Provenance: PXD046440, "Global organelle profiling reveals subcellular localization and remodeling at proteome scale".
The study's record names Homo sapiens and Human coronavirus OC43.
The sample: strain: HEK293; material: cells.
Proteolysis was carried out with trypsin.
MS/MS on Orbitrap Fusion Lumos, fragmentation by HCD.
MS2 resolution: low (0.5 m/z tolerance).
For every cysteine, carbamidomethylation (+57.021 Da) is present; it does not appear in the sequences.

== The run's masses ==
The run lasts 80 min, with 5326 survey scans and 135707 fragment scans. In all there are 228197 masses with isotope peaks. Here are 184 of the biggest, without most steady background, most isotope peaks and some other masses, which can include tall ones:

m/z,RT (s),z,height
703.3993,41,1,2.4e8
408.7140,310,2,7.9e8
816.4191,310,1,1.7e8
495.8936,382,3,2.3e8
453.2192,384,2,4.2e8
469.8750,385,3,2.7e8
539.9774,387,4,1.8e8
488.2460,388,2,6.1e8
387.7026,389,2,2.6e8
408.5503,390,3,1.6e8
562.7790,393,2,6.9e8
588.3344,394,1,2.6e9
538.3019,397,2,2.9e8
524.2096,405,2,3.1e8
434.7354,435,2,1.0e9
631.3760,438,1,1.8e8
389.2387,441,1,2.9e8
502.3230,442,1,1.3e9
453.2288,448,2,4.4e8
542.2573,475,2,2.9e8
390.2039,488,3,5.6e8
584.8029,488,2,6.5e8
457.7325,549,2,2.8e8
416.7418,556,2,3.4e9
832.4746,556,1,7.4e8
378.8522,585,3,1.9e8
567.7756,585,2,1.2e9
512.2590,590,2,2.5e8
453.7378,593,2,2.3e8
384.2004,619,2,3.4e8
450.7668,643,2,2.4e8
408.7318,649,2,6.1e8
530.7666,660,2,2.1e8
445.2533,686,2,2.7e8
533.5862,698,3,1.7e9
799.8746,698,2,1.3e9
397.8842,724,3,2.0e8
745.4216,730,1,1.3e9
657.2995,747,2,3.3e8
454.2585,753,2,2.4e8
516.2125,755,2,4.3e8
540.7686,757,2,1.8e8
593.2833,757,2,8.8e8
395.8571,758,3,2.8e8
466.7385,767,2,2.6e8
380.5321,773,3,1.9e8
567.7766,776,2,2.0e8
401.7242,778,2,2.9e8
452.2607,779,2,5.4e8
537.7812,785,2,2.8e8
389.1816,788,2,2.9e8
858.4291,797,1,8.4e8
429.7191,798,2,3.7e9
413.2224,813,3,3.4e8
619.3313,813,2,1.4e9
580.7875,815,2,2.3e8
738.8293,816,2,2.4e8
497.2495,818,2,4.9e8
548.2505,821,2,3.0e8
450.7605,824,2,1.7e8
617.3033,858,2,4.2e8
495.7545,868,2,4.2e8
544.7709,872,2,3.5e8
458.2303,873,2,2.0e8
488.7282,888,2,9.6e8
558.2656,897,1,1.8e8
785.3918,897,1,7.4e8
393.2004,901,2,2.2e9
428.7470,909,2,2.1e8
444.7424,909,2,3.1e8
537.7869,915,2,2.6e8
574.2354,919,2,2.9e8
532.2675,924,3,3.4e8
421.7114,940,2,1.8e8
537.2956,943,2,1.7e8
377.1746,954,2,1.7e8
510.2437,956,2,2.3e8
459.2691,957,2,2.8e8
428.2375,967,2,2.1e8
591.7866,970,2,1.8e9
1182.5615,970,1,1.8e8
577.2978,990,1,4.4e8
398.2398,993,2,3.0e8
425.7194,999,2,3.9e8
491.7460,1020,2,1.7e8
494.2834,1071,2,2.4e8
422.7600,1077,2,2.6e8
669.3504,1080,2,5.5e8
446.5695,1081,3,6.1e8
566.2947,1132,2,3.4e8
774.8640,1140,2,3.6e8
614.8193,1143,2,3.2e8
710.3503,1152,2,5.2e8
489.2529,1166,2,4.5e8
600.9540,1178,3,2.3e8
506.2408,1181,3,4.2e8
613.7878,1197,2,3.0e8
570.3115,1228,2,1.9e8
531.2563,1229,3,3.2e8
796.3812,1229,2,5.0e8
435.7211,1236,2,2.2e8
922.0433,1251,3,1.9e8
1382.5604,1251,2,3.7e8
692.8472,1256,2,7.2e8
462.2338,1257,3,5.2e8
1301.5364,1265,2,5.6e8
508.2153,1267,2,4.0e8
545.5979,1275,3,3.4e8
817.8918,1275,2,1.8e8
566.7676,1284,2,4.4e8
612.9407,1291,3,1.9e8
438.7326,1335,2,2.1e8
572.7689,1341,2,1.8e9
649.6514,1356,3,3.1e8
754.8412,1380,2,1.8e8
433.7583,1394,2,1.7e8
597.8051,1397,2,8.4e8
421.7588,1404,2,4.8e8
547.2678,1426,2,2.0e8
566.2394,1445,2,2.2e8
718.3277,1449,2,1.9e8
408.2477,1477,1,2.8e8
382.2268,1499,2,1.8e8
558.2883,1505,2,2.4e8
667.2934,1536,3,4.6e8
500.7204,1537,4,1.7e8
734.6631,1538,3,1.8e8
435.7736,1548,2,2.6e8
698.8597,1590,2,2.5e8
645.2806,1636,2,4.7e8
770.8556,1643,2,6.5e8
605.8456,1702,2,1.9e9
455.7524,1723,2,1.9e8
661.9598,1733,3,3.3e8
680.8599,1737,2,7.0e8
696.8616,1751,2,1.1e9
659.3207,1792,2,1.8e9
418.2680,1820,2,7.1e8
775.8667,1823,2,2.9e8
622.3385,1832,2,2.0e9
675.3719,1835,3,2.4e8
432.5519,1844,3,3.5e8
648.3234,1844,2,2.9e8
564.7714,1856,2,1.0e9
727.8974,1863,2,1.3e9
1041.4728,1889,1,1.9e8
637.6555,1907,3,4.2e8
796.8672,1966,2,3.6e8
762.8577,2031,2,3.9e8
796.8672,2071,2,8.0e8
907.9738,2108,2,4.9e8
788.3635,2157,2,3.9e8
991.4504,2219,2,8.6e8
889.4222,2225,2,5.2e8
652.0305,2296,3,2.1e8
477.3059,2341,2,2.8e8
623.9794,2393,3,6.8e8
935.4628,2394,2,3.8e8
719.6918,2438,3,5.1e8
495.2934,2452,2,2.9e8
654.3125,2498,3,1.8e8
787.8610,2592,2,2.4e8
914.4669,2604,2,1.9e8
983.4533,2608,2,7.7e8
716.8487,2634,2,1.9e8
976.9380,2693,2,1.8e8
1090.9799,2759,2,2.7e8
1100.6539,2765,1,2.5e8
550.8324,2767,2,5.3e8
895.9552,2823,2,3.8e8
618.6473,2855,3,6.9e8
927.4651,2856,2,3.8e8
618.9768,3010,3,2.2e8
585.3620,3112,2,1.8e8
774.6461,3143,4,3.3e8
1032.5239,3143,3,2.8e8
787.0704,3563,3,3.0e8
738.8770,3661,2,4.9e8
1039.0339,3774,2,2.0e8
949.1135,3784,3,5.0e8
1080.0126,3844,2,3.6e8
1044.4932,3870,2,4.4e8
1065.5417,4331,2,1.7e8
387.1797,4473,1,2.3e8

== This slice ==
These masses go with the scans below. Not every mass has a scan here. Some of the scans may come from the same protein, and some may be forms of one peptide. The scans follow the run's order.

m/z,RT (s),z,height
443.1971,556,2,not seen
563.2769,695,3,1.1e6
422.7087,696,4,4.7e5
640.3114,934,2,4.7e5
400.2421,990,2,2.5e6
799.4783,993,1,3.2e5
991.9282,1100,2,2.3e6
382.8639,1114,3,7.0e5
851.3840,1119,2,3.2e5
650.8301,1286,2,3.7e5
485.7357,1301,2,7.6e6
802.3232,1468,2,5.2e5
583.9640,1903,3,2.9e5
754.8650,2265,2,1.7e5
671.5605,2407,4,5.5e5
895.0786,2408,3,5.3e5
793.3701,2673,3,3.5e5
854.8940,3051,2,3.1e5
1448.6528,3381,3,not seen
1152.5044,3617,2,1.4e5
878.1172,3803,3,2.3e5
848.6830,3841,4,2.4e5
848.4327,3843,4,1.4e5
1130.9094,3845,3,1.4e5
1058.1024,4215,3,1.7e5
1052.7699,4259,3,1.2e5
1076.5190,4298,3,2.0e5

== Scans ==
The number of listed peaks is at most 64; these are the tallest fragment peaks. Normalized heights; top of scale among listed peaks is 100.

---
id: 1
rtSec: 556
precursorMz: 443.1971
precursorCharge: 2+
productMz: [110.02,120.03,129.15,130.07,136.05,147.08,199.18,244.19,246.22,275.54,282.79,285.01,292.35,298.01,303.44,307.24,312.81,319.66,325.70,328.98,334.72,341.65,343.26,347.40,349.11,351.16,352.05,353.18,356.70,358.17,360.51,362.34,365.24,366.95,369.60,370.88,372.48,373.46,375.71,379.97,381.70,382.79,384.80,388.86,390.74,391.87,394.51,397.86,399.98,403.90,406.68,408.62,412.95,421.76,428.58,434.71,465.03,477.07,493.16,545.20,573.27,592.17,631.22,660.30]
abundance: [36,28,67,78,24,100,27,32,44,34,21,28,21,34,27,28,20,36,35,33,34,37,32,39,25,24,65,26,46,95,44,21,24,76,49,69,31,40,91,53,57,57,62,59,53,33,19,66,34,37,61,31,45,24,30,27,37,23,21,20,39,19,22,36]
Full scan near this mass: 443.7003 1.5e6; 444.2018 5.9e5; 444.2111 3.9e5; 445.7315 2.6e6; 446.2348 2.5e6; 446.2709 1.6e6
Best candidate: ENNM[+15.9949]HPK
Estimated probability: 45%
Other contenders: HM[+15.9949]SEHTK (prob. 5%)
The fragments do not clearly separate these candidates.
Source protein: RAB7A-interacting MON1-CCZ1 complex subunit 1 (RIMOC1, A6NDU8), if the peptide is right
Annotation, taking the likeliest candidate:
* 147.08 = y1 +K
* 358.17 = b3 +ENN
* 129.15 = y1-H2O
* 244.19 = y2 or b2
* 110.02 = imm H

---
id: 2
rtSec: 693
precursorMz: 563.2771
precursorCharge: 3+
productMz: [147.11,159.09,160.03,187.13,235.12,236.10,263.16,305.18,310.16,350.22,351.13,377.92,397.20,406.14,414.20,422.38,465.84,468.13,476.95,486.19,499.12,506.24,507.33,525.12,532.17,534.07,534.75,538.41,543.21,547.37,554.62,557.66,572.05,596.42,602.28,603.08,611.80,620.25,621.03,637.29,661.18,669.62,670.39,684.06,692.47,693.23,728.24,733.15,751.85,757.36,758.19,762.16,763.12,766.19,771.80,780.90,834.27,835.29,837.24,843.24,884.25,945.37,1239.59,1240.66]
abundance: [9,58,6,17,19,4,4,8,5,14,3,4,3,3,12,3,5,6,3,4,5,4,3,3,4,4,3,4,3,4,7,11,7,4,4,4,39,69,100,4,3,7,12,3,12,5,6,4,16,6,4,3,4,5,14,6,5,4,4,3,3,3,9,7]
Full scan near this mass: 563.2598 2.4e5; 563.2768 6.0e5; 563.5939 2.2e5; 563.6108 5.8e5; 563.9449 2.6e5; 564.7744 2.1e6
Best candidate: SVYVPGNHTHQASYK
Estimated probability: 99%
Source protein: Sec1 family domain-containing protein 2 (SCFD2, Q8WU76)
Annotation:
* 147.11 = y1 +K
* 310.16 = y2 +Y
* 397.20 = y3 +S
* 235.12 = y4++ +A
* 596.42 = y5 +Q
* 486.19 = y8++ +HTH
* 543.21 = y9++ +N
* 1239.59 = y11 +PG
* 620.25 = y11++
* 414.20 = y11+++
* 751.85 = y13++ +YV
* 187.13 = b2 +SV
* 350.22 = b3 +Y
* 771.80 = b14++
* 159.09 = a2
* 557.66 = prec-H2O+++
* 351.13 = b3 isotope
* 1240.66 = y11 isotope

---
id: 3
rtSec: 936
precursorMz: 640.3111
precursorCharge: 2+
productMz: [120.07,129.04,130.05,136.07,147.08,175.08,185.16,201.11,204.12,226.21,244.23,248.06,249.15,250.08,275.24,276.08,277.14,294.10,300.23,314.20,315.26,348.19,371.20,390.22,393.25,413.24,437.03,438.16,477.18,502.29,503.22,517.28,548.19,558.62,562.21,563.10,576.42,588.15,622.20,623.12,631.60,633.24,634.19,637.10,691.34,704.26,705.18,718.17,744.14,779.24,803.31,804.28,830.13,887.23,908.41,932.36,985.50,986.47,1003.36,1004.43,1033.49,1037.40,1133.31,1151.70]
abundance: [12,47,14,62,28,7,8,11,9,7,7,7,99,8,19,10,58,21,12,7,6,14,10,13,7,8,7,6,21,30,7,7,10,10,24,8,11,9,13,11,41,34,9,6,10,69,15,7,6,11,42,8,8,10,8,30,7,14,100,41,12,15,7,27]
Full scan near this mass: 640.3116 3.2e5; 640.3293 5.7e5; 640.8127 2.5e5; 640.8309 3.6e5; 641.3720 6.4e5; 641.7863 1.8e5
Best candidate: KNEEAADEVFK
Estimated probability: 99%
Source protein: Tyrosine-protein kinase ABL1 (ABL1, P00519)
Annotation:
* 147.08 = y1 +K
* 294.10 = y2 +F
* 393.25 = y3 +V
* 779.24 = y7
* 390.22 = y7++
* 908.41 = y8 +E
* 1037.40 = y9 +E
* 576.42 = y10++ +N
* 887.23 = b8
* 986.47 = b9 +V
* 129.04 = y1-H2O
* 277.14 = y2-NH3
* 691.34 = y6-NH3
* 226.21 = b2-NH3
* 631.60 = prec-H2O++
* 120.07 = imm F

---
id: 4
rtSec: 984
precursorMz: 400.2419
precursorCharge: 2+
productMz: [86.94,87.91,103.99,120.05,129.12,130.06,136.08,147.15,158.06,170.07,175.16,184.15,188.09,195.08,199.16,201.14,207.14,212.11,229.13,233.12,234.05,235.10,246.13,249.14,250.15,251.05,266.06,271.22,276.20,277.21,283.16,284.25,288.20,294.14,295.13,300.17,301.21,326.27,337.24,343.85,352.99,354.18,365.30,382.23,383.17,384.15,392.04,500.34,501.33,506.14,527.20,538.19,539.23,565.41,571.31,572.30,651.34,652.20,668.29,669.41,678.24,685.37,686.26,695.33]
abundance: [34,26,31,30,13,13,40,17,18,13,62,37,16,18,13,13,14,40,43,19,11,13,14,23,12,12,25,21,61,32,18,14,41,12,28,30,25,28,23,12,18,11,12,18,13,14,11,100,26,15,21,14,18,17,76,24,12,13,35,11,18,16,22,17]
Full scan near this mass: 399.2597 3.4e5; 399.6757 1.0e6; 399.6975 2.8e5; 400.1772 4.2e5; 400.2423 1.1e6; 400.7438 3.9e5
Best candidate: NNAVLLR
Estimated probability: 85%
Source protein: Enoyl-CoA delta isomerase 2 (ECI2, O75521)
Annotation:
* 175.16 = y1 +R
* 288.20 = y2 +L
* 500.34 = y4 +VL
* 571.31 = y5 +A
* 685.37 = y6 +N
* 229.13 = b2 +NN
* 300.17 = b3 +A
* 158.06 = y1-NH3
* 271.22 = y2-NH3
* 212.11 = b2-NH3
* 283.16 = b3-NH3
* 382.23 = b4-NH3
* 86.94 = a1
* 201.14 = a2
* 501.33 = y4 isotope
* 572.30 = y5 isotope

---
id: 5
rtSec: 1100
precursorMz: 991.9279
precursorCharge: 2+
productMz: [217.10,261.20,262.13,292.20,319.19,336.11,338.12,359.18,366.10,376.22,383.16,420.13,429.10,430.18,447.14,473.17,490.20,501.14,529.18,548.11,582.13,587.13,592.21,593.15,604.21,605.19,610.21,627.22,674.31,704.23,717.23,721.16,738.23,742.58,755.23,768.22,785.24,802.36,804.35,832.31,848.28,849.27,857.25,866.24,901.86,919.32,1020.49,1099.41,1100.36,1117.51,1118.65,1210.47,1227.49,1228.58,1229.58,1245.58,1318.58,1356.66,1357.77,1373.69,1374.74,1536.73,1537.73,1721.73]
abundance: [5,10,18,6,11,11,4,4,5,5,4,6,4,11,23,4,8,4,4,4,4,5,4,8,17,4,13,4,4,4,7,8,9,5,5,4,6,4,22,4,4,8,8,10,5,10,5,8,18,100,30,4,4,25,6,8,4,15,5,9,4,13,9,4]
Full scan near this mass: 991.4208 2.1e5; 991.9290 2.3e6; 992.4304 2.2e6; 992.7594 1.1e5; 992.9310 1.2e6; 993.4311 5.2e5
Best candidate: M[+15.9949]NGQYQQPTDSLNNDNK
Estimated probability: 99%
Source protein: Ubiquitin carboxyl-terminal hydrolase 22 (USP22, Q9UPT9)
Annotation:
* 261.20 = y2 +NK
* 376.22 = y3 +D
* 490.20 = y4 +N
* 604.21 = y5 +N
* 717.23 = y6 +L
* 804.35 = y7 +S
* 919.32 = y8 +D
* 1020.49 = y9 +T
* 1117.51 = y10 +P
* 1245.58 = y11 +Q
* 1373.69 = y12 +Q
* 1536.73 = y13 +Y
* 1721.73 = y15 +GQ
* 262.13 = b2 +M[+15.9949]N
* 319.19 = b3 +G
* 447.14 = b4 +Q
* 610.21 = b5 +Y
* 738.23 = b6 +Q
* 866.24 = b7 +Q
* 359.18 = y3-NH3
* 473.17 = y4-NH3
* 587.13 = y5-NH3
* 1099.41 = y10-H2O
* 1227.49 = y11-H2O
* 1228.58 = y11-NH3
* 1356.66 = y12-NH3
* 429.10 = b4-H2O
* 430.18 = b4-NH3
* 592.21 = b5-H2O
* 593.15 = b5-NH3
* 721.16 = b6-NH3
* 848.28 = b7-H2O
* 849.27 = b7-NH3
* 582.13 = a5
* 605.19 = y5 isotope
* 1118.65 = y10 isotope
* 1229.58 = y11-NH3 isotope
* 1357.77 = y12-NH3 isotope
* 1374.74 = y12 isotope
* 1537.73 = y13 isotope

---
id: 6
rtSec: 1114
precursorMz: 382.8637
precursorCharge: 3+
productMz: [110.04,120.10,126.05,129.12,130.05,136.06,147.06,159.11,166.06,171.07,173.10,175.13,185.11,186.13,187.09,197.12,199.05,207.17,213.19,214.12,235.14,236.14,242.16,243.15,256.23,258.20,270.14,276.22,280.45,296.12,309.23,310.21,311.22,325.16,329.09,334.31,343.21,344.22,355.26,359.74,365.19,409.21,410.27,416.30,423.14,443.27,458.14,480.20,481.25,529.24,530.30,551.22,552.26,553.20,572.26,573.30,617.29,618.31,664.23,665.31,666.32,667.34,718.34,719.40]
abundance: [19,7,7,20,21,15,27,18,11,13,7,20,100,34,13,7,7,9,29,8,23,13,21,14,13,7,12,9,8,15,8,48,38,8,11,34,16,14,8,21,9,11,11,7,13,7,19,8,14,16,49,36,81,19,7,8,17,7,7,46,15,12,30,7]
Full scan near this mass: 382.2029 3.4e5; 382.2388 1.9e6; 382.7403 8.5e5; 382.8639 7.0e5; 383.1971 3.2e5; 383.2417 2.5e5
Best candidate: ESVITGHFEK
Estimated probability: 99%
Source protein: Serine/threonine-protein kinase LMTK2 (LMTK2, Q8IWU2)
Annotation:
* 147.06 = y1 +K
* 276.22 = y2 +E
* 423.14 = y3 +F
* 617.29 = y5 +GH
* 309.23 = y5++
* 718.34 = y6 +T
* 359.74 = y6++
* 416.30 = y7++ +I
* 530.30 = b5
* 129.12 = y1-H2O
* 258.20 = y2-H2O
* 199.05 = b2-H2O
* 110.04 = imm H
* 120.10 = imm F
* 618.31 = y5 isotope
* 719.40 = y6 isotope

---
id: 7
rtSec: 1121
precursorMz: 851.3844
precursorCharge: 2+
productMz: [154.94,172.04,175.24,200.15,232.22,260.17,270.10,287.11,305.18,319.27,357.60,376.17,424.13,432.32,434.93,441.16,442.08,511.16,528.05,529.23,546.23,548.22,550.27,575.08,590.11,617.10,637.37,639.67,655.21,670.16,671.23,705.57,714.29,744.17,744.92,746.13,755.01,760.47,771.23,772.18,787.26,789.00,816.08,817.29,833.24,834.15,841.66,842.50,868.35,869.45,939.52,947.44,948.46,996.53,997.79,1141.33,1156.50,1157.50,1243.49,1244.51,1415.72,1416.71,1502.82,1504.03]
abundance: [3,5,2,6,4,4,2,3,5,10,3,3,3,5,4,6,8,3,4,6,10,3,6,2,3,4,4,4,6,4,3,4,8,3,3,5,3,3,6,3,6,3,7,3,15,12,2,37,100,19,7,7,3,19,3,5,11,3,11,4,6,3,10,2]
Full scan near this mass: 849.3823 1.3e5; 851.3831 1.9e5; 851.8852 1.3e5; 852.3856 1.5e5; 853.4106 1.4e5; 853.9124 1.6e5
Best candidate: QASGDSCGAPGPANISGR
Estimated probability: 99%
Source protein: Signal peptide peptidase-like 3 (SPPL3, Q8TCT6)
Annotation:
* 175.24 = y1 +R
* 232.22 = y2 +G
* 319.27 = y3 +S
* 432.32 = y4 +I
* 714.29 = y7 +PAN
* 771.23 = y8 +G
* 868.35 = y9 +P
* 434.93 = y9++
* 939.52 = y10 +A
* 996.53 = y11 +G
* 1243.49 = y13 +SC
* 1415.72 = y15 +GD
* 1502.82 = y16 +S
* 200.15 = b2 +QA
* 287.11 = b3 +S
* 270.10 = b3-NH3
* 441.16 = b5-H2O
* 442.08 = b5-NH3
* 746.13 = b8-NH3
* 172.04 = a2
* 546.23 = b6 or y5
* 1156.50 = b13 or y12
* 842.50 = prec-H2O++
* 772.18 = y8 isotope
* 869.45 = y9 isotope
* 1244.51 = y13 isotope
* 1416.71 = y15 isotope

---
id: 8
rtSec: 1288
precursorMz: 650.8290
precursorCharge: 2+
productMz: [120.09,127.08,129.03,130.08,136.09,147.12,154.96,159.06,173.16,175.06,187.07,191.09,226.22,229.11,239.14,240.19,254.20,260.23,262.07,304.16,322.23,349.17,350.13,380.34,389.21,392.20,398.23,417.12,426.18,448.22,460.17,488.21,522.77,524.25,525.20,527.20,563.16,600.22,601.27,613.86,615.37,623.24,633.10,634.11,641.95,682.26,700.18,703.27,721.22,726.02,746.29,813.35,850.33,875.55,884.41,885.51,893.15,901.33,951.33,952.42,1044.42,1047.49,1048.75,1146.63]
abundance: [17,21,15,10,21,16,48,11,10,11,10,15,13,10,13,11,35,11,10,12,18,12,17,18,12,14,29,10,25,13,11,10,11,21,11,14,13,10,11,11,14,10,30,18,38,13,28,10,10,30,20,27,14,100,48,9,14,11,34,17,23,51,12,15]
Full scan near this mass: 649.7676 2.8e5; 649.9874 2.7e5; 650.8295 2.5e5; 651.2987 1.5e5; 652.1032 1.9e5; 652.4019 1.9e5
Best candidate: GPVYALHDVSDK
Estimated probability: 99%
Source protein: Netrin receptor UNC5C (UNC5C, O95185)
Annotation:
* 147.12 = y1 +K
* 262.07 = y2 +D
* 349.17 = y3 +S
* 448.22 = y4 +V
* 563.16 = y5 +D
* 700.18 = y6 +H
* 813.35 = y7 +L
* 884.41 = y8 +A
* 1047.49 = y9 +Y
* 524.25 = y9++
* 1146.63 = y10 +V
* 154.96 = b2 +GP
* 254.20 = b3 +V
* 417.12 = b4 +Y
* 488.21 = b5 +A
* 601.27 = b6 +L
* 129.03 = y1-H2O
* 682.26 = y6-H2O
* 127.08 = a2
* 389.21 = a4
* 460.17 = a5
* 641.95 = prec-H2O++
* 136.09 = imm Y
* 885.51 = y8 isotope

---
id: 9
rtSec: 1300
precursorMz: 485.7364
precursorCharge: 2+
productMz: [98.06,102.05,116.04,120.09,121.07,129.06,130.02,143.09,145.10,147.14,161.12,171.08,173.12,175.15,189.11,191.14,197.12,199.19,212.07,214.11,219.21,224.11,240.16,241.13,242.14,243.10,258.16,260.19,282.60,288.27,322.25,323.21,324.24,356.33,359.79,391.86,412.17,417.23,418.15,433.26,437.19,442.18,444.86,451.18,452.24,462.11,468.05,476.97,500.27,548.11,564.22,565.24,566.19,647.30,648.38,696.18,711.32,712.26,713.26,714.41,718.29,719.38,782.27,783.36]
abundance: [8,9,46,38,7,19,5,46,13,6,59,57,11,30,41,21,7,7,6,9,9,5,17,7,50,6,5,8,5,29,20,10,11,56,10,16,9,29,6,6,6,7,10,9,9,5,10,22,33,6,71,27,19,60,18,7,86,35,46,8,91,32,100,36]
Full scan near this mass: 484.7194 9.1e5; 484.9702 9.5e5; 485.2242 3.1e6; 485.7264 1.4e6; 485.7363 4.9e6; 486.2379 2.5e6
Best candidate: STCNTFLK
Estimated probability: 90%
Source protein: Putative protein PLEKHA9 (PLEKHA8P1, O95397) (or a close relative)
Annotation:
* 147.14 = y1 +K
* 260.19 = y2 +L
* 782.27 = y6
* 391.86 = y6++
* 442.18 = y7++ +T
* 189.11 = b2 +ST
* 564.22 = b5 +CNT
* 711.32 = b6 +F
* 129.06 = y1-H2O
* 242.14 = y2-H2O
* 171.08 = b2-H2O
* 161.12 = a2
* 476.97 = prec-H2O++
* 120.09 = imm F
* 565.24 = b5 isotope
* 712.26 = b6 isotope
* 783.36 = y6 isotope

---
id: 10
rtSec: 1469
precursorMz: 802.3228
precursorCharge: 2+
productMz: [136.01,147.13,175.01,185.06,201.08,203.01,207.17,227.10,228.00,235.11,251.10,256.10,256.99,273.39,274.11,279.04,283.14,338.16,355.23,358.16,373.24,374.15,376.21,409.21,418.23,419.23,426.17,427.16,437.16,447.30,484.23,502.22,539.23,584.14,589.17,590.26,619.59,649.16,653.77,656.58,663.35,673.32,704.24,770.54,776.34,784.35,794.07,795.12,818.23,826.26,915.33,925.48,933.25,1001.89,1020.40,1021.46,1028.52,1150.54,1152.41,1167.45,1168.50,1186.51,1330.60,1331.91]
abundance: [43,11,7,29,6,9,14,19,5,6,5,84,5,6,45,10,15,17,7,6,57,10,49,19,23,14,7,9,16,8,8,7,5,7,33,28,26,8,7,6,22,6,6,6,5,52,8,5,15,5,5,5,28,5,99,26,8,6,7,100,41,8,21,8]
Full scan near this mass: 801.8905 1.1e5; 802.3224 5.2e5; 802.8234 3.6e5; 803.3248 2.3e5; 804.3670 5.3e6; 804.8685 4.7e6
Best candidate: DSAYFSDNDSEPEK
Estimated probability: 99%
Source protein: Serine/threonine-protein kinase LMTK2 (LMTK2, Q8IWU2)
Annotation:
* 147.13 = y1 +K
* 373.24 = y3 +PE
* 502.22 = y4 +E
* 589.17 = y5 +S
* 704.24 = y6 +D
* 818.23 = y7 +N
* 933.25 = y8 +D
* 1020.40 = y9 +S
* 1167.45 = y10 +F
* 1330.60 = y11 +Y
* 203.01 = b2 +DS
* 274.11 = b3 +A
* 437.16 = b4 +Y
* 355.23 = y3-H2O
* 484.23 = y4-H2O
* 915.33 = y8-H2O
* 1150.54 = y10-NH3
* 185.06 = b2-H2O
* 256.10 = b3-H2O
* 175.01 = a2
* 409.21 = a4
* 794.07 = prec-NH3++
* 136.01 = imm Y
* 374.15 = y3 isotope
* 1021.46 = y9 isotope
* 1168.50 = y10 isotope

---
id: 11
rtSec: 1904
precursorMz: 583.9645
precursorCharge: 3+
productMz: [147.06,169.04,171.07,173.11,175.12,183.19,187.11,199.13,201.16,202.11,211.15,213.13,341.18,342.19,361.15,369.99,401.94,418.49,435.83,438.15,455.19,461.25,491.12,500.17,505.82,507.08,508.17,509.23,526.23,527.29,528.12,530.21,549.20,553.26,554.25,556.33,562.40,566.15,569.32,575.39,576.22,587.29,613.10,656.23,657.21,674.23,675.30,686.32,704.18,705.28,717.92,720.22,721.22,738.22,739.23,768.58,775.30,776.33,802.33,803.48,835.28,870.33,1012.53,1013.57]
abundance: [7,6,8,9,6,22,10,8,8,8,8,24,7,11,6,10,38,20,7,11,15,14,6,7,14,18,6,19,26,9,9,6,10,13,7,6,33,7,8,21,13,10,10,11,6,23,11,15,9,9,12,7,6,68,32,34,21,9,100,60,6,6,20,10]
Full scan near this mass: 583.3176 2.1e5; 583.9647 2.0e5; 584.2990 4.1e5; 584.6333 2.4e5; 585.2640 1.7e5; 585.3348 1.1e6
Best candidate: PTAANAPDPLPEDWKK
Estimated probability: 99%
Source protein: Serine/threonine-protein kinase LMTK2 (LMTK2, Q8IWU2)
Annotation:
* 147.06 = y1 +K
* 461.25 = y3 +WK
* 705.28 = y5 +ED
* 802.33 = y6 +P
* 401.94 = y6++
* 1012.53 = y8 +PL
* 507.08 = y8++
* 613.10 = y10++ +PD
* 199.13 = b2 +PT
* 341.18 = b4 +AA
* 455.19 = b5 +N
* 526.23 = b6 +A
* 369.99 = b8++ +PD
* 835.28 = b9 +P
* 418.49 = b9++
* 438.15 = b5-NH3
* 509.23 = b6-NH3
* 720.22 = b8-H2O
* 171.07 = a2
* 738.22 = b8 or b14++
* 527.29 = b6 isotope
* 803.48 = y6 isotope
* 1013.57 = y8 isotope

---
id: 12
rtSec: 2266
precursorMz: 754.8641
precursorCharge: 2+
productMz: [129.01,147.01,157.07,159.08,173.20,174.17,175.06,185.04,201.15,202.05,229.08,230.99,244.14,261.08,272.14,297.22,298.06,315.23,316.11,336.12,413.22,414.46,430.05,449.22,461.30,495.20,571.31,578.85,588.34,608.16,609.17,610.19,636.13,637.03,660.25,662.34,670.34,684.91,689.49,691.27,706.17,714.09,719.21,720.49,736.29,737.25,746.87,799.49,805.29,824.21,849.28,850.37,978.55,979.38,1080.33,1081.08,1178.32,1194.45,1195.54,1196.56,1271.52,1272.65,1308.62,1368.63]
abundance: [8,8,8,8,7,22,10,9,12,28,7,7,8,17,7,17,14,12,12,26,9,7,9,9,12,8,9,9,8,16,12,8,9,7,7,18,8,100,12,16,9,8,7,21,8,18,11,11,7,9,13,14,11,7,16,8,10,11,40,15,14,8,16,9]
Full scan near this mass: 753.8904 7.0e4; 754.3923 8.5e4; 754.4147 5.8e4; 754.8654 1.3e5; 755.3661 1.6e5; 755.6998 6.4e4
Best candidate: NSLDTELQFAENK
Estimated probability: 99%
Source protein: Serine/threonine-protein kinase LMTK2 (LMTK2, Q8IWU2)
Annotation:
* 147.01 = y1 +K
* 261.08 = y2 +N
* 461.30 = y4 +AE
* 608.16 = y5 +F
* 736.29 = y6 +Q
* 849.28 = y7 +L
* 978.55 = y8 +E
* 1194.45 = y10 +DT
* 202.05 = b2 +NS
* 315.23 = b3 +L
* 430.05 = b4 +D
* 660.25 = b6 +TE
* 129.01 = y1-H2O
* 244.14 = y2-NH3
* 719.21 = y6-NH3
* 185.04 = b2-NH3
* 297.22 = b3-H2O
* 413.22 = b4-NH3
* 174.17 = a2
* 979.38 = y8 isotope

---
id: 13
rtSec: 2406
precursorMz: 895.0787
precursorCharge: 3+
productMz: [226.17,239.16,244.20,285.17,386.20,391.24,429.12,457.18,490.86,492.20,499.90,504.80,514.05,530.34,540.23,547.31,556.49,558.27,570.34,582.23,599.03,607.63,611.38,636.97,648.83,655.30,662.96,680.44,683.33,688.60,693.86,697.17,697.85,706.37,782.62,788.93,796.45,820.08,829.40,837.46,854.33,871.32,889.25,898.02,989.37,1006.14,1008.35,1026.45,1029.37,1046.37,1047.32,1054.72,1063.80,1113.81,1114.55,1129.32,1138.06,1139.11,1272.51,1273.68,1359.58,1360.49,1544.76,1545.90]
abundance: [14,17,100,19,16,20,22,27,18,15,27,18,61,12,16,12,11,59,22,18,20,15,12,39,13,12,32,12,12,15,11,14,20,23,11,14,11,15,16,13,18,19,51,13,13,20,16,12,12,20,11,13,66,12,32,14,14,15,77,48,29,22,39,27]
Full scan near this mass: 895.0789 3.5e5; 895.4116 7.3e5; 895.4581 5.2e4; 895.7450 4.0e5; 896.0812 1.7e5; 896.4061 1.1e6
Best candidate: ATFHTPFSHLGQSPEGCSSYTFPK
Estimated probability: 99%
Source protein: Enoyl-CoA delta isomerase 2 (ECI2, O75521)
Annotation:
* 244.20 = y2 +PK
* 391.24 = y3 +F
* 492.20 = y4 +T
* 829.40 = y7 +SSY
* 989.37 = y8 +C
* 1046.37 = y9 +G
* 1272.51 = y11 +PE
* 636.97 = y11++
* 1359.58 = y12 +S
* 680.44 = y12++
* 1544.76 = y14 +GQ
* 898.02 = y16++ +HL
* 1063.80 = y19++ +PFS
* 788.93 = y21+++ +HT
* 457.18 = b4
* 558.27 = b5 +T
* 1026.45 = b9
* 514.05 = b9++
* 570.34 = b10++ +L
* 662.96 = b12++ +GQ
* 706.37 = b13++ +S
* 226.17 = y2-H2O
* 540.23 = b5-H2O
* 1138.06 = b21-H2O++
* 599.03 = b11++ or y16+++
* 655.30 = y5 or b6
* 871.32 = b8-H2O or y23+++
* 1006.14 = b19-H2O++ or y18-H2O++
* 889.25 = prec-H2O+++
* 1047.32 = y9 isotope
* 1273.68 = y11 isotope
* 1360.49 = y12 isotope
* 1545.90 = y14 isotope

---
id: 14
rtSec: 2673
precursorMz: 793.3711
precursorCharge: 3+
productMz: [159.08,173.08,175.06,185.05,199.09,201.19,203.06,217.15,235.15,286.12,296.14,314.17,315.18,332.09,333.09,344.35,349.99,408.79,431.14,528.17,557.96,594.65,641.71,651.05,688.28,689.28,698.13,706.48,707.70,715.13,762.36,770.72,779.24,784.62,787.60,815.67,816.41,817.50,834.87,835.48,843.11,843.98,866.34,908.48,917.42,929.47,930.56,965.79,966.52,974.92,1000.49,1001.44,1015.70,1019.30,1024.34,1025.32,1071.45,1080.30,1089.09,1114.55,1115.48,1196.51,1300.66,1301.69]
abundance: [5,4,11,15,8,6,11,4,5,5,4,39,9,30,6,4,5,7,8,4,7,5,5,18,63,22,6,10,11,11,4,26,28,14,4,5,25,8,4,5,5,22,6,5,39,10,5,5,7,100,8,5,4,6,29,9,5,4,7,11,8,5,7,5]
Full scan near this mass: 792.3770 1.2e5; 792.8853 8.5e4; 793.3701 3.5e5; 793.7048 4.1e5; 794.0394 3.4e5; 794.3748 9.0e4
Best candidate: DSEVDFEQQWNALKPNTNSR
Estimated probability: 99%
Source protein: Serine/threonine-protein kinase LMTK2 (LMTK2, Q8IWU2)
Annotation:
* 175.06 = y1 +R
* 296.14 = y5++
* 688.28 = y6 +P
* 816.41 = y7 +K
* 408.79 = y7++
* 929.47 = y8 +L
* 1000.49 = y9 +A
* 1114.55 = y10 +N
* 557.96 = y10++
* 1300.66 = y11 +W
* 651.05 = y11++
* 715.13 = y12++ +Q
* 779.24 = y13++ +Q
* 917.42 = y15++ +FE
* 974.92 = y16++ +D
* 1024.34 = y17++ +V
* 203.06 = b2 +DS
* 332.09 = b3 +E
* 431.14 = b4 +V
* 185.05 = b2-H2O
* 314.17 = b3-H2O
* 528.17 = b5-H2O
* 159.08 = imm W
* 689.28 = y6 isotope
* 817.50 = y7 isotope
* 930.56 = y8 isotope
* 1001.44 = y9 isotope
* 1115.48 = y10 isotope
* 1301.69 = y11 isotope

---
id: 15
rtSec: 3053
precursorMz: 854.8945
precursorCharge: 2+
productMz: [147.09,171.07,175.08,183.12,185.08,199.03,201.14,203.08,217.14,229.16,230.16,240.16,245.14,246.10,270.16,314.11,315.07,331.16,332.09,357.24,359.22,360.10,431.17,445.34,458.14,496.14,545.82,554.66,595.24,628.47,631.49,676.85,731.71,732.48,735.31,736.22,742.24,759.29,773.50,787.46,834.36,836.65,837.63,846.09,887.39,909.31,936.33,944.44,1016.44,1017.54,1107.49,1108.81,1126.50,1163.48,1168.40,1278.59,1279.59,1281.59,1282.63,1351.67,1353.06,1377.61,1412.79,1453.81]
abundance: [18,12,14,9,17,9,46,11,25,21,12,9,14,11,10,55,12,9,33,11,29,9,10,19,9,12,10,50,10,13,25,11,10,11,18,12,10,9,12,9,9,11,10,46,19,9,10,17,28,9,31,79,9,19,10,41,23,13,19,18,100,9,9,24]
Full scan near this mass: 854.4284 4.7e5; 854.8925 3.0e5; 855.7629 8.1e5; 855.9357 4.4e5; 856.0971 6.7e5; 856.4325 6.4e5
Against scan 14, the neutral mass is about 669.32 Da lighter. The peaks in common include scan 14's b2, b3 and b4. Shifted by that mass: scan 14's y7 to 147.09 (y1 here), y9 to 331.16 (y3 here), y10 to 445.34 (y4 here), y11 to 631.49 (y5 here).
Best candidate: DSEVDFEQQWNALK
Estimated probability: 99%
Source protein: Serine/threonine-protein kinase LMTK2 (LMTK2, Q8IWU2)
Annotation:
* 147.09 = y1 +K
* 331.16 = y3 +AL
* 445.34 = y4 +N
* 631.49 = y5 +W
* 759.29 = y6 +Q
* 887.39 = y7 +Q
* 1016.44 = y8 +E
* 1163.48 = y9 +F
* 1278.59 = y10 +D
* 1377.61 = y11 +V
* 203.08 = b2 +DS
* 332.09 = b3 +E
* 431.17 = b4 +V
* 185.08 = b2-H2O
* 314.11 = b3-H2O
* 175.08 = a2
* 846.09 = prec-H2O++
* 1017.54 = y8 isotope
* 1279.59 = y10 isotope

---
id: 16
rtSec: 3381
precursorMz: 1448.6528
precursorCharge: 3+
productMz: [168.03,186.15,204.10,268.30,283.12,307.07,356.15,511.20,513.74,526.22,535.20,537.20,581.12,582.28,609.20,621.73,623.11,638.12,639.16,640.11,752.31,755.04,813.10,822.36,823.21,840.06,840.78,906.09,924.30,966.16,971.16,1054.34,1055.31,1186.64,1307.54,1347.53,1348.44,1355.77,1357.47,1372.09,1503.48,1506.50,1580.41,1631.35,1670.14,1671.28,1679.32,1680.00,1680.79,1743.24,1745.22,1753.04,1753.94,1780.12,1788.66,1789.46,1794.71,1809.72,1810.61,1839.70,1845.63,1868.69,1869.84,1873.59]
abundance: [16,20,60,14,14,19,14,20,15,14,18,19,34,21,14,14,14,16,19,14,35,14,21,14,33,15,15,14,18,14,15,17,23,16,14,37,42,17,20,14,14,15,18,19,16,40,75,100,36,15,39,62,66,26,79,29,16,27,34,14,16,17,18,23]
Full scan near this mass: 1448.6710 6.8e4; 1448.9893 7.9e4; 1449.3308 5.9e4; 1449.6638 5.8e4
Best candidate: ENGLNAGLAFPTGCSLNNCAAHYTPN[+0.9840]AGDTTVLQYDDICK
Estimated probability: 50%
Other contenders: ENGLNAGLAFPTGCSLNN[+0.9840]CAAHYTPNAGDTTVLQYDDICK (prob. 10%); ENGLNAGLAFPTGCSLN[+0.9840]NCAAHYTPNAGDTTVLQYDDICK (prob. 10%); ENGLNAGLAFPTGCSLNNCAAHYTPNAGDTTVLQYDDICK isolated at M+1 (prob. 10%)
Source protein: Methionine aminopeptidase 2 (METAP2, P50579), if the peptide is right
Annotation, taking the likeliest candidate:
* 307.07 = y2 +CK
* 535.20 = y4 +DI
* 268.30 = y4++
* 813.10 = y6 +YD
* 1054.34 = y8 +LQ
* 1355.77 = y11 +TTV
* 1810.61 = y16
* 906.09 = y16++
* 1580.41 = y28++
* 1679.32 = y30++ +PT
* 1753.04 = y31++ +F
* 1788.66 = y32++ +A
* 1873.59 = y34++ +GL
* 924.30 = y7-NH3
* 283.12 = b3-H2O
* 511.20 = b5-NH3
* 581.12 = b6-H2O
* 639.16 = b7-NH3
* 752.31 = b8-NH3
* 822.36 = b9-H2O
* 1307.54 = b25-NH3++ or b25-H2O++

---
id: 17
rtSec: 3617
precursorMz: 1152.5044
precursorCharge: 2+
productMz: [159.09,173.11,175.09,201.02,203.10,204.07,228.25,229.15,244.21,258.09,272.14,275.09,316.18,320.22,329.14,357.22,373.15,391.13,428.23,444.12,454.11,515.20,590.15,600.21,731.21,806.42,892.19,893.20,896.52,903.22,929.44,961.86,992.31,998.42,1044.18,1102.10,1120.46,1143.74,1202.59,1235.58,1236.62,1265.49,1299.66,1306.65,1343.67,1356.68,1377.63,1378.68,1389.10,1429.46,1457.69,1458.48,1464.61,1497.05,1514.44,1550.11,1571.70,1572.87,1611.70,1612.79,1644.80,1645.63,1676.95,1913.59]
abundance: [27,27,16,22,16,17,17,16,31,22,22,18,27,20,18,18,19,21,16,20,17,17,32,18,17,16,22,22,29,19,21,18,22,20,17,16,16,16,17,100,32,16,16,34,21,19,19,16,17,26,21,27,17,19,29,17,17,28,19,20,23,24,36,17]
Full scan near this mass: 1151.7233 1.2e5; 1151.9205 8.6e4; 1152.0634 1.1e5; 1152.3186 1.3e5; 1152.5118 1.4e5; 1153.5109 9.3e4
Best candidate: TAFASSDCSAAPLEMMENFPK
Estimated probability: 99%
Source protein: Protein diaphanous homolog 3 (DIAPH3, Q9NSV4)
Annotation:
* 244.21 = y2 +PK
* 896.52 = y7
* 1235.58 = y10 +PLE
* 1306.65 = y11 +A
* 1377.63 = y12 +A
* 1464.61 = y13 +S
* 1102.10 = y20++
* 173.11 = b2 +TA
* 320.22 = b3 +F
* 998.42 = b10
* 1120.46 = y9-H2O
* 373.15 = b4-H2O
* 391.13 = b4 or y3
* 1143.74 = prec-H2O++
* 1236.62 = y10 isotope
* 1378.68 = y12 isotope

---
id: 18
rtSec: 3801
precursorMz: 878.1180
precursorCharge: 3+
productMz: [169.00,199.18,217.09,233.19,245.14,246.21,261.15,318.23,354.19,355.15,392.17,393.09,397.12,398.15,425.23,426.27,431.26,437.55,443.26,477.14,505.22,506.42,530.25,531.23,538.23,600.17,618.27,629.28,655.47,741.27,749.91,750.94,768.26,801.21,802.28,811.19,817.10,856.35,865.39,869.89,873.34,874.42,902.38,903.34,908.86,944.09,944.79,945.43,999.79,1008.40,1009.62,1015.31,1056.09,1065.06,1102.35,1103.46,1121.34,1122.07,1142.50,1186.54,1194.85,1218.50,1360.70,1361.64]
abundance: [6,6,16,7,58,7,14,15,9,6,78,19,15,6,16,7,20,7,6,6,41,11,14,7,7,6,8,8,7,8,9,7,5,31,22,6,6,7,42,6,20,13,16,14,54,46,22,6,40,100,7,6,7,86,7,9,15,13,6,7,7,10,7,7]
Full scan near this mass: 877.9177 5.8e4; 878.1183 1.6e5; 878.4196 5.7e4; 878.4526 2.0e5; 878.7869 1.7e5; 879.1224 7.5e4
Best candidate: DEFLIQASPRDPENFPFVVLGNK
Estimated probability: 99%
Source protein: Ras-related protein Rab-7a (RAB7A, P51149)
Annotation:
* 261.15 = y2 +NK
* 318.23 = y3 +G
* 431.26 = y4 +L
* 530.25 = y5 +V
* 1360.70 = y12
* 865.39 = y15++ +PRD
* 908.86 = y16++ +S
* 944.09 = y17++ +A
* 1008.40 = y18++ +Q
* 1065.06 = y19++ +I
* 1121.34 = y20++ +L
* 1194.85 = y21++ +F
* 245.14 = b2 +DE
* 392.17 = b3 +F
* 505.22 = b4 +L
* 618.27 = b5 +I
* 749.91 = b13++
* 1186.54 = b21++
* 217.09 = a2
* 741.27 = b13-H2O++ or b13-NH3++
* 393.09 = b3 isotope
* 506.42 = b4 isotope

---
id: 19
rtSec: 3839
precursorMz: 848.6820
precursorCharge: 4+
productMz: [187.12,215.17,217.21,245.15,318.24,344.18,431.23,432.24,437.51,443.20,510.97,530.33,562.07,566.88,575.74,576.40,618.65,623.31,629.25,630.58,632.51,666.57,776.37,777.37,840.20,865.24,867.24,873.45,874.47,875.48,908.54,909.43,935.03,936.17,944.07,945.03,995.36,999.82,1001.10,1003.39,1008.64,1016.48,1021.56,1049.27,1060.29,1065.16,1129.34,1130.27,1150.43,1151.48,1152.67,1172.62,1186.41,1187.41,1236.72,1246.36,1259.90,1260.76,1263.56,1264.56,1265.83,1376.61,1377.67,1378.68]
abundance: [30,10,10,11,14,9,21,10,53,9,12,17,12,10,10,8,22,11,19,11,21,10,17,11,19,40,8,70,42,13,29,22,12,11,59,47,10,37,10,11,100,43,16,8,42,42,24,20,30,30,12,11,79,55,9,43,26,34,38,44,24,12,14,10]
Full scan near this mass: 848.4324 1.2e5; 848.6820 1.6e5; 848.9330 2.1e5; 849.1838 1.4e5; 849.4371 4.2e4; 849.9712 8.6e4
Best candidate: TLDSWRDEFLIQASPRDPEN[+0.9840]FPFVVLGNK
Estimated probability: 40%
Other contenders: TLDSWRDEFLIQ[+0.9840]ASPRDPENFPFVVLGNK (prob. 30%); TLDSWRDEFLIQASPRDPENFPFVVLGNK isolated at M+1 (prob. 20%)
Source protein: Ras-related protein Rab-7a (RAB7A, P51149)
Annotation, taking the likeliest candidate:
* 318.24 = y3 +GNK
* 431.23 = y4 +L
* 530.33 = y5 +V
* 629.25 = y6 +V
* 776.37 = y7 +F
* 873.45 = y8 +P
* 510.97 = y9++ +F
* 1264.56 = y11 +EN[+0.9840]
* 865.24 = y15++
* 1008.64 = y18++ +QAS
* 1065.16 = y19++ +I
* 1021.56 = y26+++
* 215.17 = b2 +TL
* 1003.39 = b8
* 1150.43 = b9 +F
* 575.74 = b9++
* 1263.56 = b10 +L
* 632.51 = b10++
* 1376.61 = b11 +I
* 1016.48 = b17++
* 1129.34 = b19++ +PE
* 1186.41 = b20++ +N[+0.9840]
* 187.12 = a2
* 437.51 = b7++ or y8++
* 1259.90 = y22++ or b21++
* 777.37 = y7 isotope
* 874.47 = y8 isotope

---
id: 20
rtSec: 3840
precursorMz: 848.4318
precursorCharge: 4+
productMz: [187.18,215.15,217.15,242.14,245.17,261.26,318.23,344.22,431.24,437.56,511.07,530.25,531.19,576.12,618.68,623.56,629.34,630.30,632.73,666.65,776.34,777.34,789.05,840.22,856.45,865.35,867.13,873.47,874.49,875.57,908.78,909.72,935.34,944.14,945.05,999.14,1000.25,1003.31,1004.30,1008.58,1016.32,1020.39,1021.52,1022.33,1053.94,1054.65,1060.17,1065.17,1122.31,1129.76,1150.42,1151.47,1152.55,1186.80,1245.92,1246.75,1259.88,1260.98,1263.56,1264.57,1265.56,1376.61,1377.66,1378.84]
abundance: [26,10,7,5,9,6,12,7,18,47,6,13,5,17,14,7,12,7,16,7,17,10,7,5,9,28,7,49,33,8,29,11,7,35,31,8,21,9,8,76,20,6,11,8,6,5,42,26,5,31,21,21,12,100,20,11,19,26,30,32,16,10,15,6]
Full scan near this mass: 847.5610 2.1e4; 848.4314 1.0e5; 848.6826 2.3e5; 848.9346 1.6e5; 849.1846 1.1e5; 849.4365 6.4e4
Compared with scan 18, the neutral mass is about 758.37 Da heavier. Recurring here: scan 18's y2, y3, y4, y5, y15++, y16++ and y17++. Shifted by that mass: that scan's b2 to 1003.31 (b8 here), b3 to 1150.42 (b9 here), b5 to 1376.61 (b11 here).
Best candidate: TLDSWRDEFLIQASPRDPENFPFVVLGNK
Estimated probability: 98%
Source protein: Ras-related protein Rab-7a (RAB7A, P51149)
Annotation:
* 261.26 = y2 +NK
* 318.23 = y3 +G
* 431.24 = y4 +L
* 530.25 = y5 +V
* 629.34 = y6 +V
* 776.34 = y7 +F
* 873.47 = y8 +P
* 1020.39 = y9 +F
* 865.35 = y15++
* 908.78 = y16++ +S
* 944.14 = y17++ +A
* 1021.52 = y26+++
* 215.15 = b2 +TL
* 1003.31 = b8
* 1150.42 = b9 +F
* 1376.61 = b11 +LI
* 1016.32 = b17++
* 1259.88 = b21++
* 999.14 = y18-H2O++
* 187.18 = a2
* 437.56 = b7++ or y8++
* 632.73 = b10++ or y11++
* 1263.56 = b10 or y11
* 531.19 = y5 isotope
* 777.34 = y7 isotope
* 874.49 = y8 isotope

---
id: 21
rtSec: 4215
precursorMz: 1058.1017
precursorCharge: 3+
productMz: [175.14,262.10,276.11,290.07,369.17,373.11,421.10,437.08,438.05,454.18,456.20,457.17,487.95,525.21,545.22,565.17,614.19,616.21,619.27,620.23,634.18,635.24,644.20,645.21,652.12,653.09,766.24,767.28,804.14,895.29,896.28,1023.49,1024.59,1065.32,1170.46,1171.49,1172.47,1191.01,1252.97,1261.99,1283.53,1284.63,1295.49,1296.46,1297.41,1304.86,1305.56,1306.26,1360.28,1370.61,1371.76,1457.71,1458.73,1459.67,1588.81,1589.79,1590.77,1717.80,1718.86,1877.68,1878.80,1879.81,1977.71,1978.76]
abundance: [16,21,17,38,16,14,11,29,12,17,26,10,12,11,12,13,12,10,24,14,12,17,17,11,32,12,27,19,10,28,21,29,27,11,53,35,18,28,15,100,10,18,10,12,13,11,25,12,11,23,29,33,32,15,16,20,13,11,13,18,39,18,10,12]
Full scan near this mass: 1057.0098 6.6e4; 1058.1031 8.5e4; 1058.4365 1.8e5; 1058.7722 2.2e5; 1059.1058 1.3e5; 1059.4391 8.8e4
Best candidate: CEM[+15.9949]QSPSSCLVCEMSSLFQEFYSGHR
Estimated probability: 99%
Source protein: Ubiquitin carboxyl-terminal hydrolase 22 (USP22, Q9UPT9)
Annotation:
* 175.14 = y1 +R
* 369.17 = y3 +GH
* 456.20 = y4 +S
* 619.27 = y5 +Y
* 766.24 = y6 +F
* 1023.49 = y8 +QE
* 1170.46 = y9 +F
* 1283.53 = y10 +L
* 1370.61 = y11 +S
* 1457.71 = y12 +S
* 1588.81 = y13 +M
* 1717.80 = y14 +E
* 1877.68 = y15 +C
* 1304.86 = y22++
* 290.07 = b2 +CE
* 437.08 = b3 +M[+15.9949]
* 565.17 = b4 +Q
* 652.12 = b5 +S
* 1295.49 = b11
* 634.18 = b5-H2O
* 635.24 = b5-NH3
* 1065.32 = b9-H2O
* 262.10 = a2
* 895.29 = y7 or a8
* 457.17 = y4 isotope
* 653.09 = b5 isotope
* 1171.49 = y9 isotope
* 1458.73 = y12 isotope
* 1718.86 = y14 isotope

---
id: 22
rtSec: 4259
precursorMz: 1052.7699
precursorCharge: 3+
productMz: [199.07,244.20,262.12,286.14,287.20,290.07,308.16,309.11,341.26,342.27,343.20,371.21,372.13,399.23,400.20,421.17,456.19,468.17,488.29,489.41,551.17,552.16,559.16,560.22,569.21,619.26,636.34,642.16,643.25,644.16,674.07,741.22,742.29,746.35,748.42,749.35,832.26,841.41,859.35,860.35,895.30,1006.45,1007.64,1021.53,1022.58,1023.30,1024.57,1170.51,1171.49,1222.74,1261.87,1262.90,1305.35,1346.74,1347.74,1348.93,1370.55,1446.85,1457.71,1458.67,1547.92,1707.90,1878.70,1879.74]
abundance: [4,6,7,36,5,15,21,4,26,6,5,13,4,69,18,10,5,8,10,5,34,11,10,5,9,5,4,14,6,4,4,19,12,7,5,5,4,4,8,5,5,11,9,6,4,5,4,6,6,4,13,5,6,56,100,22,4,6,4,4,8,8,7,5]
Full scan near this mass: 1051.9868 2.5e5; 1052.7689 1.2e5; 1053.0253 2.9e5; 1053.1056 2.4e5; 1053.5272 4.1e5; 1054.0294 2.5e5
Compared with scan 21, this peptide measures about 16.00 Da lighter. The peaks in common include that scan's b2, y4, y8, y9, y11 and y12. Moved by the same mass: scan 21's b3 to 421.17, b5 to 636.34.
Best candidate: CEMQSPSSCLVCEMSSLFQEFYSGHR
Estimated probability: 90%
Source protein: Ubiquitin carboxyl-terminal hydrolase 22 (USP22, Q9UPT9)
Annotation:
* 456.19 = y4
* 895.30 = y7 +EFY
* 1023.30 = y8 +Q
* 1170.51 = y9 +F
* 642.16 = y10++ +L
* 1370.55 = y11 +S
* 1457.71 = y12 +S
* 859.35 = y14++ +EM
* 290.07 = b2 +CE
* 421.17 = b3 +M
* 636.34 = b5 +QS
* 748.42 = y6-H2O
* 749.35 = y6-NH3
* 1006.45 = y8-NH3
* 262.12 = a2
* 1458.67 = y12 isotope

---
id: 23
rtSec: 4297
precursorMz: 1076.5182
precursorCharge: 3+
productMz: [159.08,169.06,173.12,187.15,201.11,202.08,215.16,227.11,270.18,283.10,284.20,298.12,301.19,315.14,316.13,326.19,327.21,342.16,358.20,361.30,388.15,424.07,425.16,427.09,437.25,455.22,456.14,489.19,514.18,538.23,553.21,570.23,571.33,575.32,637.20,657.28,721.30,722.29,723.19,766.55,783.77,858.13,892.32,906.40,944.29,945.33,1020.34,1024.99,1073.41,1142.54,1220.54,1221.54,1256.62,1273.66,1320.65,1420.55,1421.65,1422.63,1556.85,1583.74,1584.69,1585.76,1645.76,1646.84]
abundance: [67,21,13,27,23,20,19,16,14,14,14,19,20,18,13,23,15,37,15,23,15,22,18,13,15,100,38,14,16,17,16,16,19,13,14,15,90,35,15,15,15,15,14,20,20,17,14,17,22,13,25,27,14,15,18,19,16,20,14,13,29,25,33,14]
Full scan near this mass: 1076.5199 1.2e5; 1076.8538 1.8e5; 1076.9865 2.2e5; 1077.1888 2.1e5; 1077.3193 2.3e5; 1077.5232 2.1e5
Best candidate: GHLDEGLSYTSIFYPVEVFESSLSDPGPGK
Estimated probability: 90%
Source protein: Serine/threonine-protein kinase LMTK2 (LMTK2, Q8IWU2)
Annotation:
* 301.19 = y3 +PGK
* 358.20 = y4 +G
* 455.22 = y5 +P
* 570.23 = y6 +D
* 657.28 = y7 +S
* 1220.54 = y12
* 1273.66 = b12
* 637.20 = b12++
* 1420.55 = b13 +F
* 1583.74 = b14 +Y
* 187.15 = y2-NH3
* 283.10 = y3-H2O
* 437.25 = y5-H2O
* 553.21 = y6-NH3
* 1320.65 = b24-H2O++
* 944.29 = y10 or a9
* 1073.41 = y11 or b10
* 1142.54 = b20++ or b11-H2O
* 456.14 = y5 isotope
* 1421.65 = b13 isotope

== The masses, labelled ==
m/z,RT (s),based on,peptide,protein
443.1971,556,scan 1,ENNM[+15.9949]HPK (only a guess),"RIMOC1, if the peptide is right"
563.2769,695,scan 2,SVYVPGNHTHQASYK,SCFD2
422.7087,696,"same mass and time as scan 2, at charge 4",SVYVPGNHTHQASYK,SCFD2
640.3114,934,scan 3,KNEEAADEVFK,ABL1
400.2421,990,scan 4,NNAVLLR,ECI2
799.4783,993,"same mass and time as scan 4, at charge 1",NNAVLLR,ECI2
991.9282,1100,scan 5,M[+15.9949]NGQYQQPTDSLNNDNK,USP22
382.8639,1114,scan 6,ESVITGHFEK,LMTK2
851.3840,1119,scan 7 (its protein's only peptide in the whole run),QASGDSCGAPGPANISGR,SPPL3 (rests on one peptide)
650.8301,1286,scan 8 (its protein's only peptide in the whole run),GPVYALHDVSDK,UNC5C (rests on one peptide)
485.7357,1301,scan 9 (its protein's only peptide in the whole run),STCNTFLK,PLEKHA8P1 (or a close relative) (rests on one peptide)
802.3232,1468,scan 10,DSAYFSDNDSEPEK,LMTK2
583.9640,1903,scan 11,PTAANAPDPLPEDWKK,LMTK2
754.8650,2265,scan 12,NSLDTELQFAENK,LMTK2
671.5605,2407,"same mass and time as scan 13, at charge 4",ATFHTPFSHLGQSPEGCSSYTFPK,ECI2
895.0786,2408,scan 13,ATFHTPFSHLGQSPEGCSSYTFPK,ECI2
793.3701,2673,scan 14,DSEVDFEQQWNALKPNTNSR,LMTK2
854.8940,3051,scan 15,DSEVDFEQQWNALK,LMTK2
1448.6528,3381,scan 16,ENGLNAGLAFPTGCSLNNCAAHYTPN[+0.9840]AGDTTVLQYDDICK (uncertain),"METAP2, if the peptide is right"
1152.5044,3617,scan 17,TAFASSDCSAAPLEMMENFPK,DIAPH3
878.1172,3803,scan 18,DEFLIQASPRDPENFPFVVLGNK,RAB7A
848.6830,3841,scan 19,TLDSWRDEFLIQASPRDPEN[+0.9840]FPFVVLGNK (modification uncertain),RAB7A
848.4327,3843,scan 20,TLDSWRDEFLIQASPRDPENFPFVVLGNK,RAB7A
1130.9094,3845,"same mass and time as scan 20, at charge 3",TLDSWRDEFLIQASPRDPENFPFVVLGNK,RAB7A
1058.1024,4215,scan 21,CEM[+15.9949]QSPSSCLVCEMSSLFQEFYSGHR,USP22
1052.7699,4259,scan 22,CEMQSPSSCLVCEMSSLFQEFYSGHR,USP22
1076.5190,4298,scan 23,GHLDEGLSYTSIFYPVEVFESSLSDPGPGK,LMTK2

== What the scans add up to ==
- Scans 4 and 13: 2 peptides of Enoyl-CoA delta isomerase 2 (ECI2, O75521). These scans cover residues 219-225 and 266-289 of its 394 residues.
- Scans 5, 21 and 22: 2 peptides of Ubiquitin carboxyl-terminal hydrolase 22 (USP22, Q9UPT9). These scans cover residues 211-236 and 446-462 of its 525 residues.
- Scans 6, 10, 11, 12, 14, 15 and 23: 7 peptides of Serine/threonine-protein kinase LMTK2 (LMTK2, Q8IWU2). These scans cover residues 417-436, 492-521, 678-687, 765-777, 1102-1115 and 1336-1351 of its 1503 residues.
- Scans 18, 19 and 20: 2 peptides of Ras-related protein Rab-7a (RAB7A, P51149). These scans cover residues 98-126 of its 207 residues.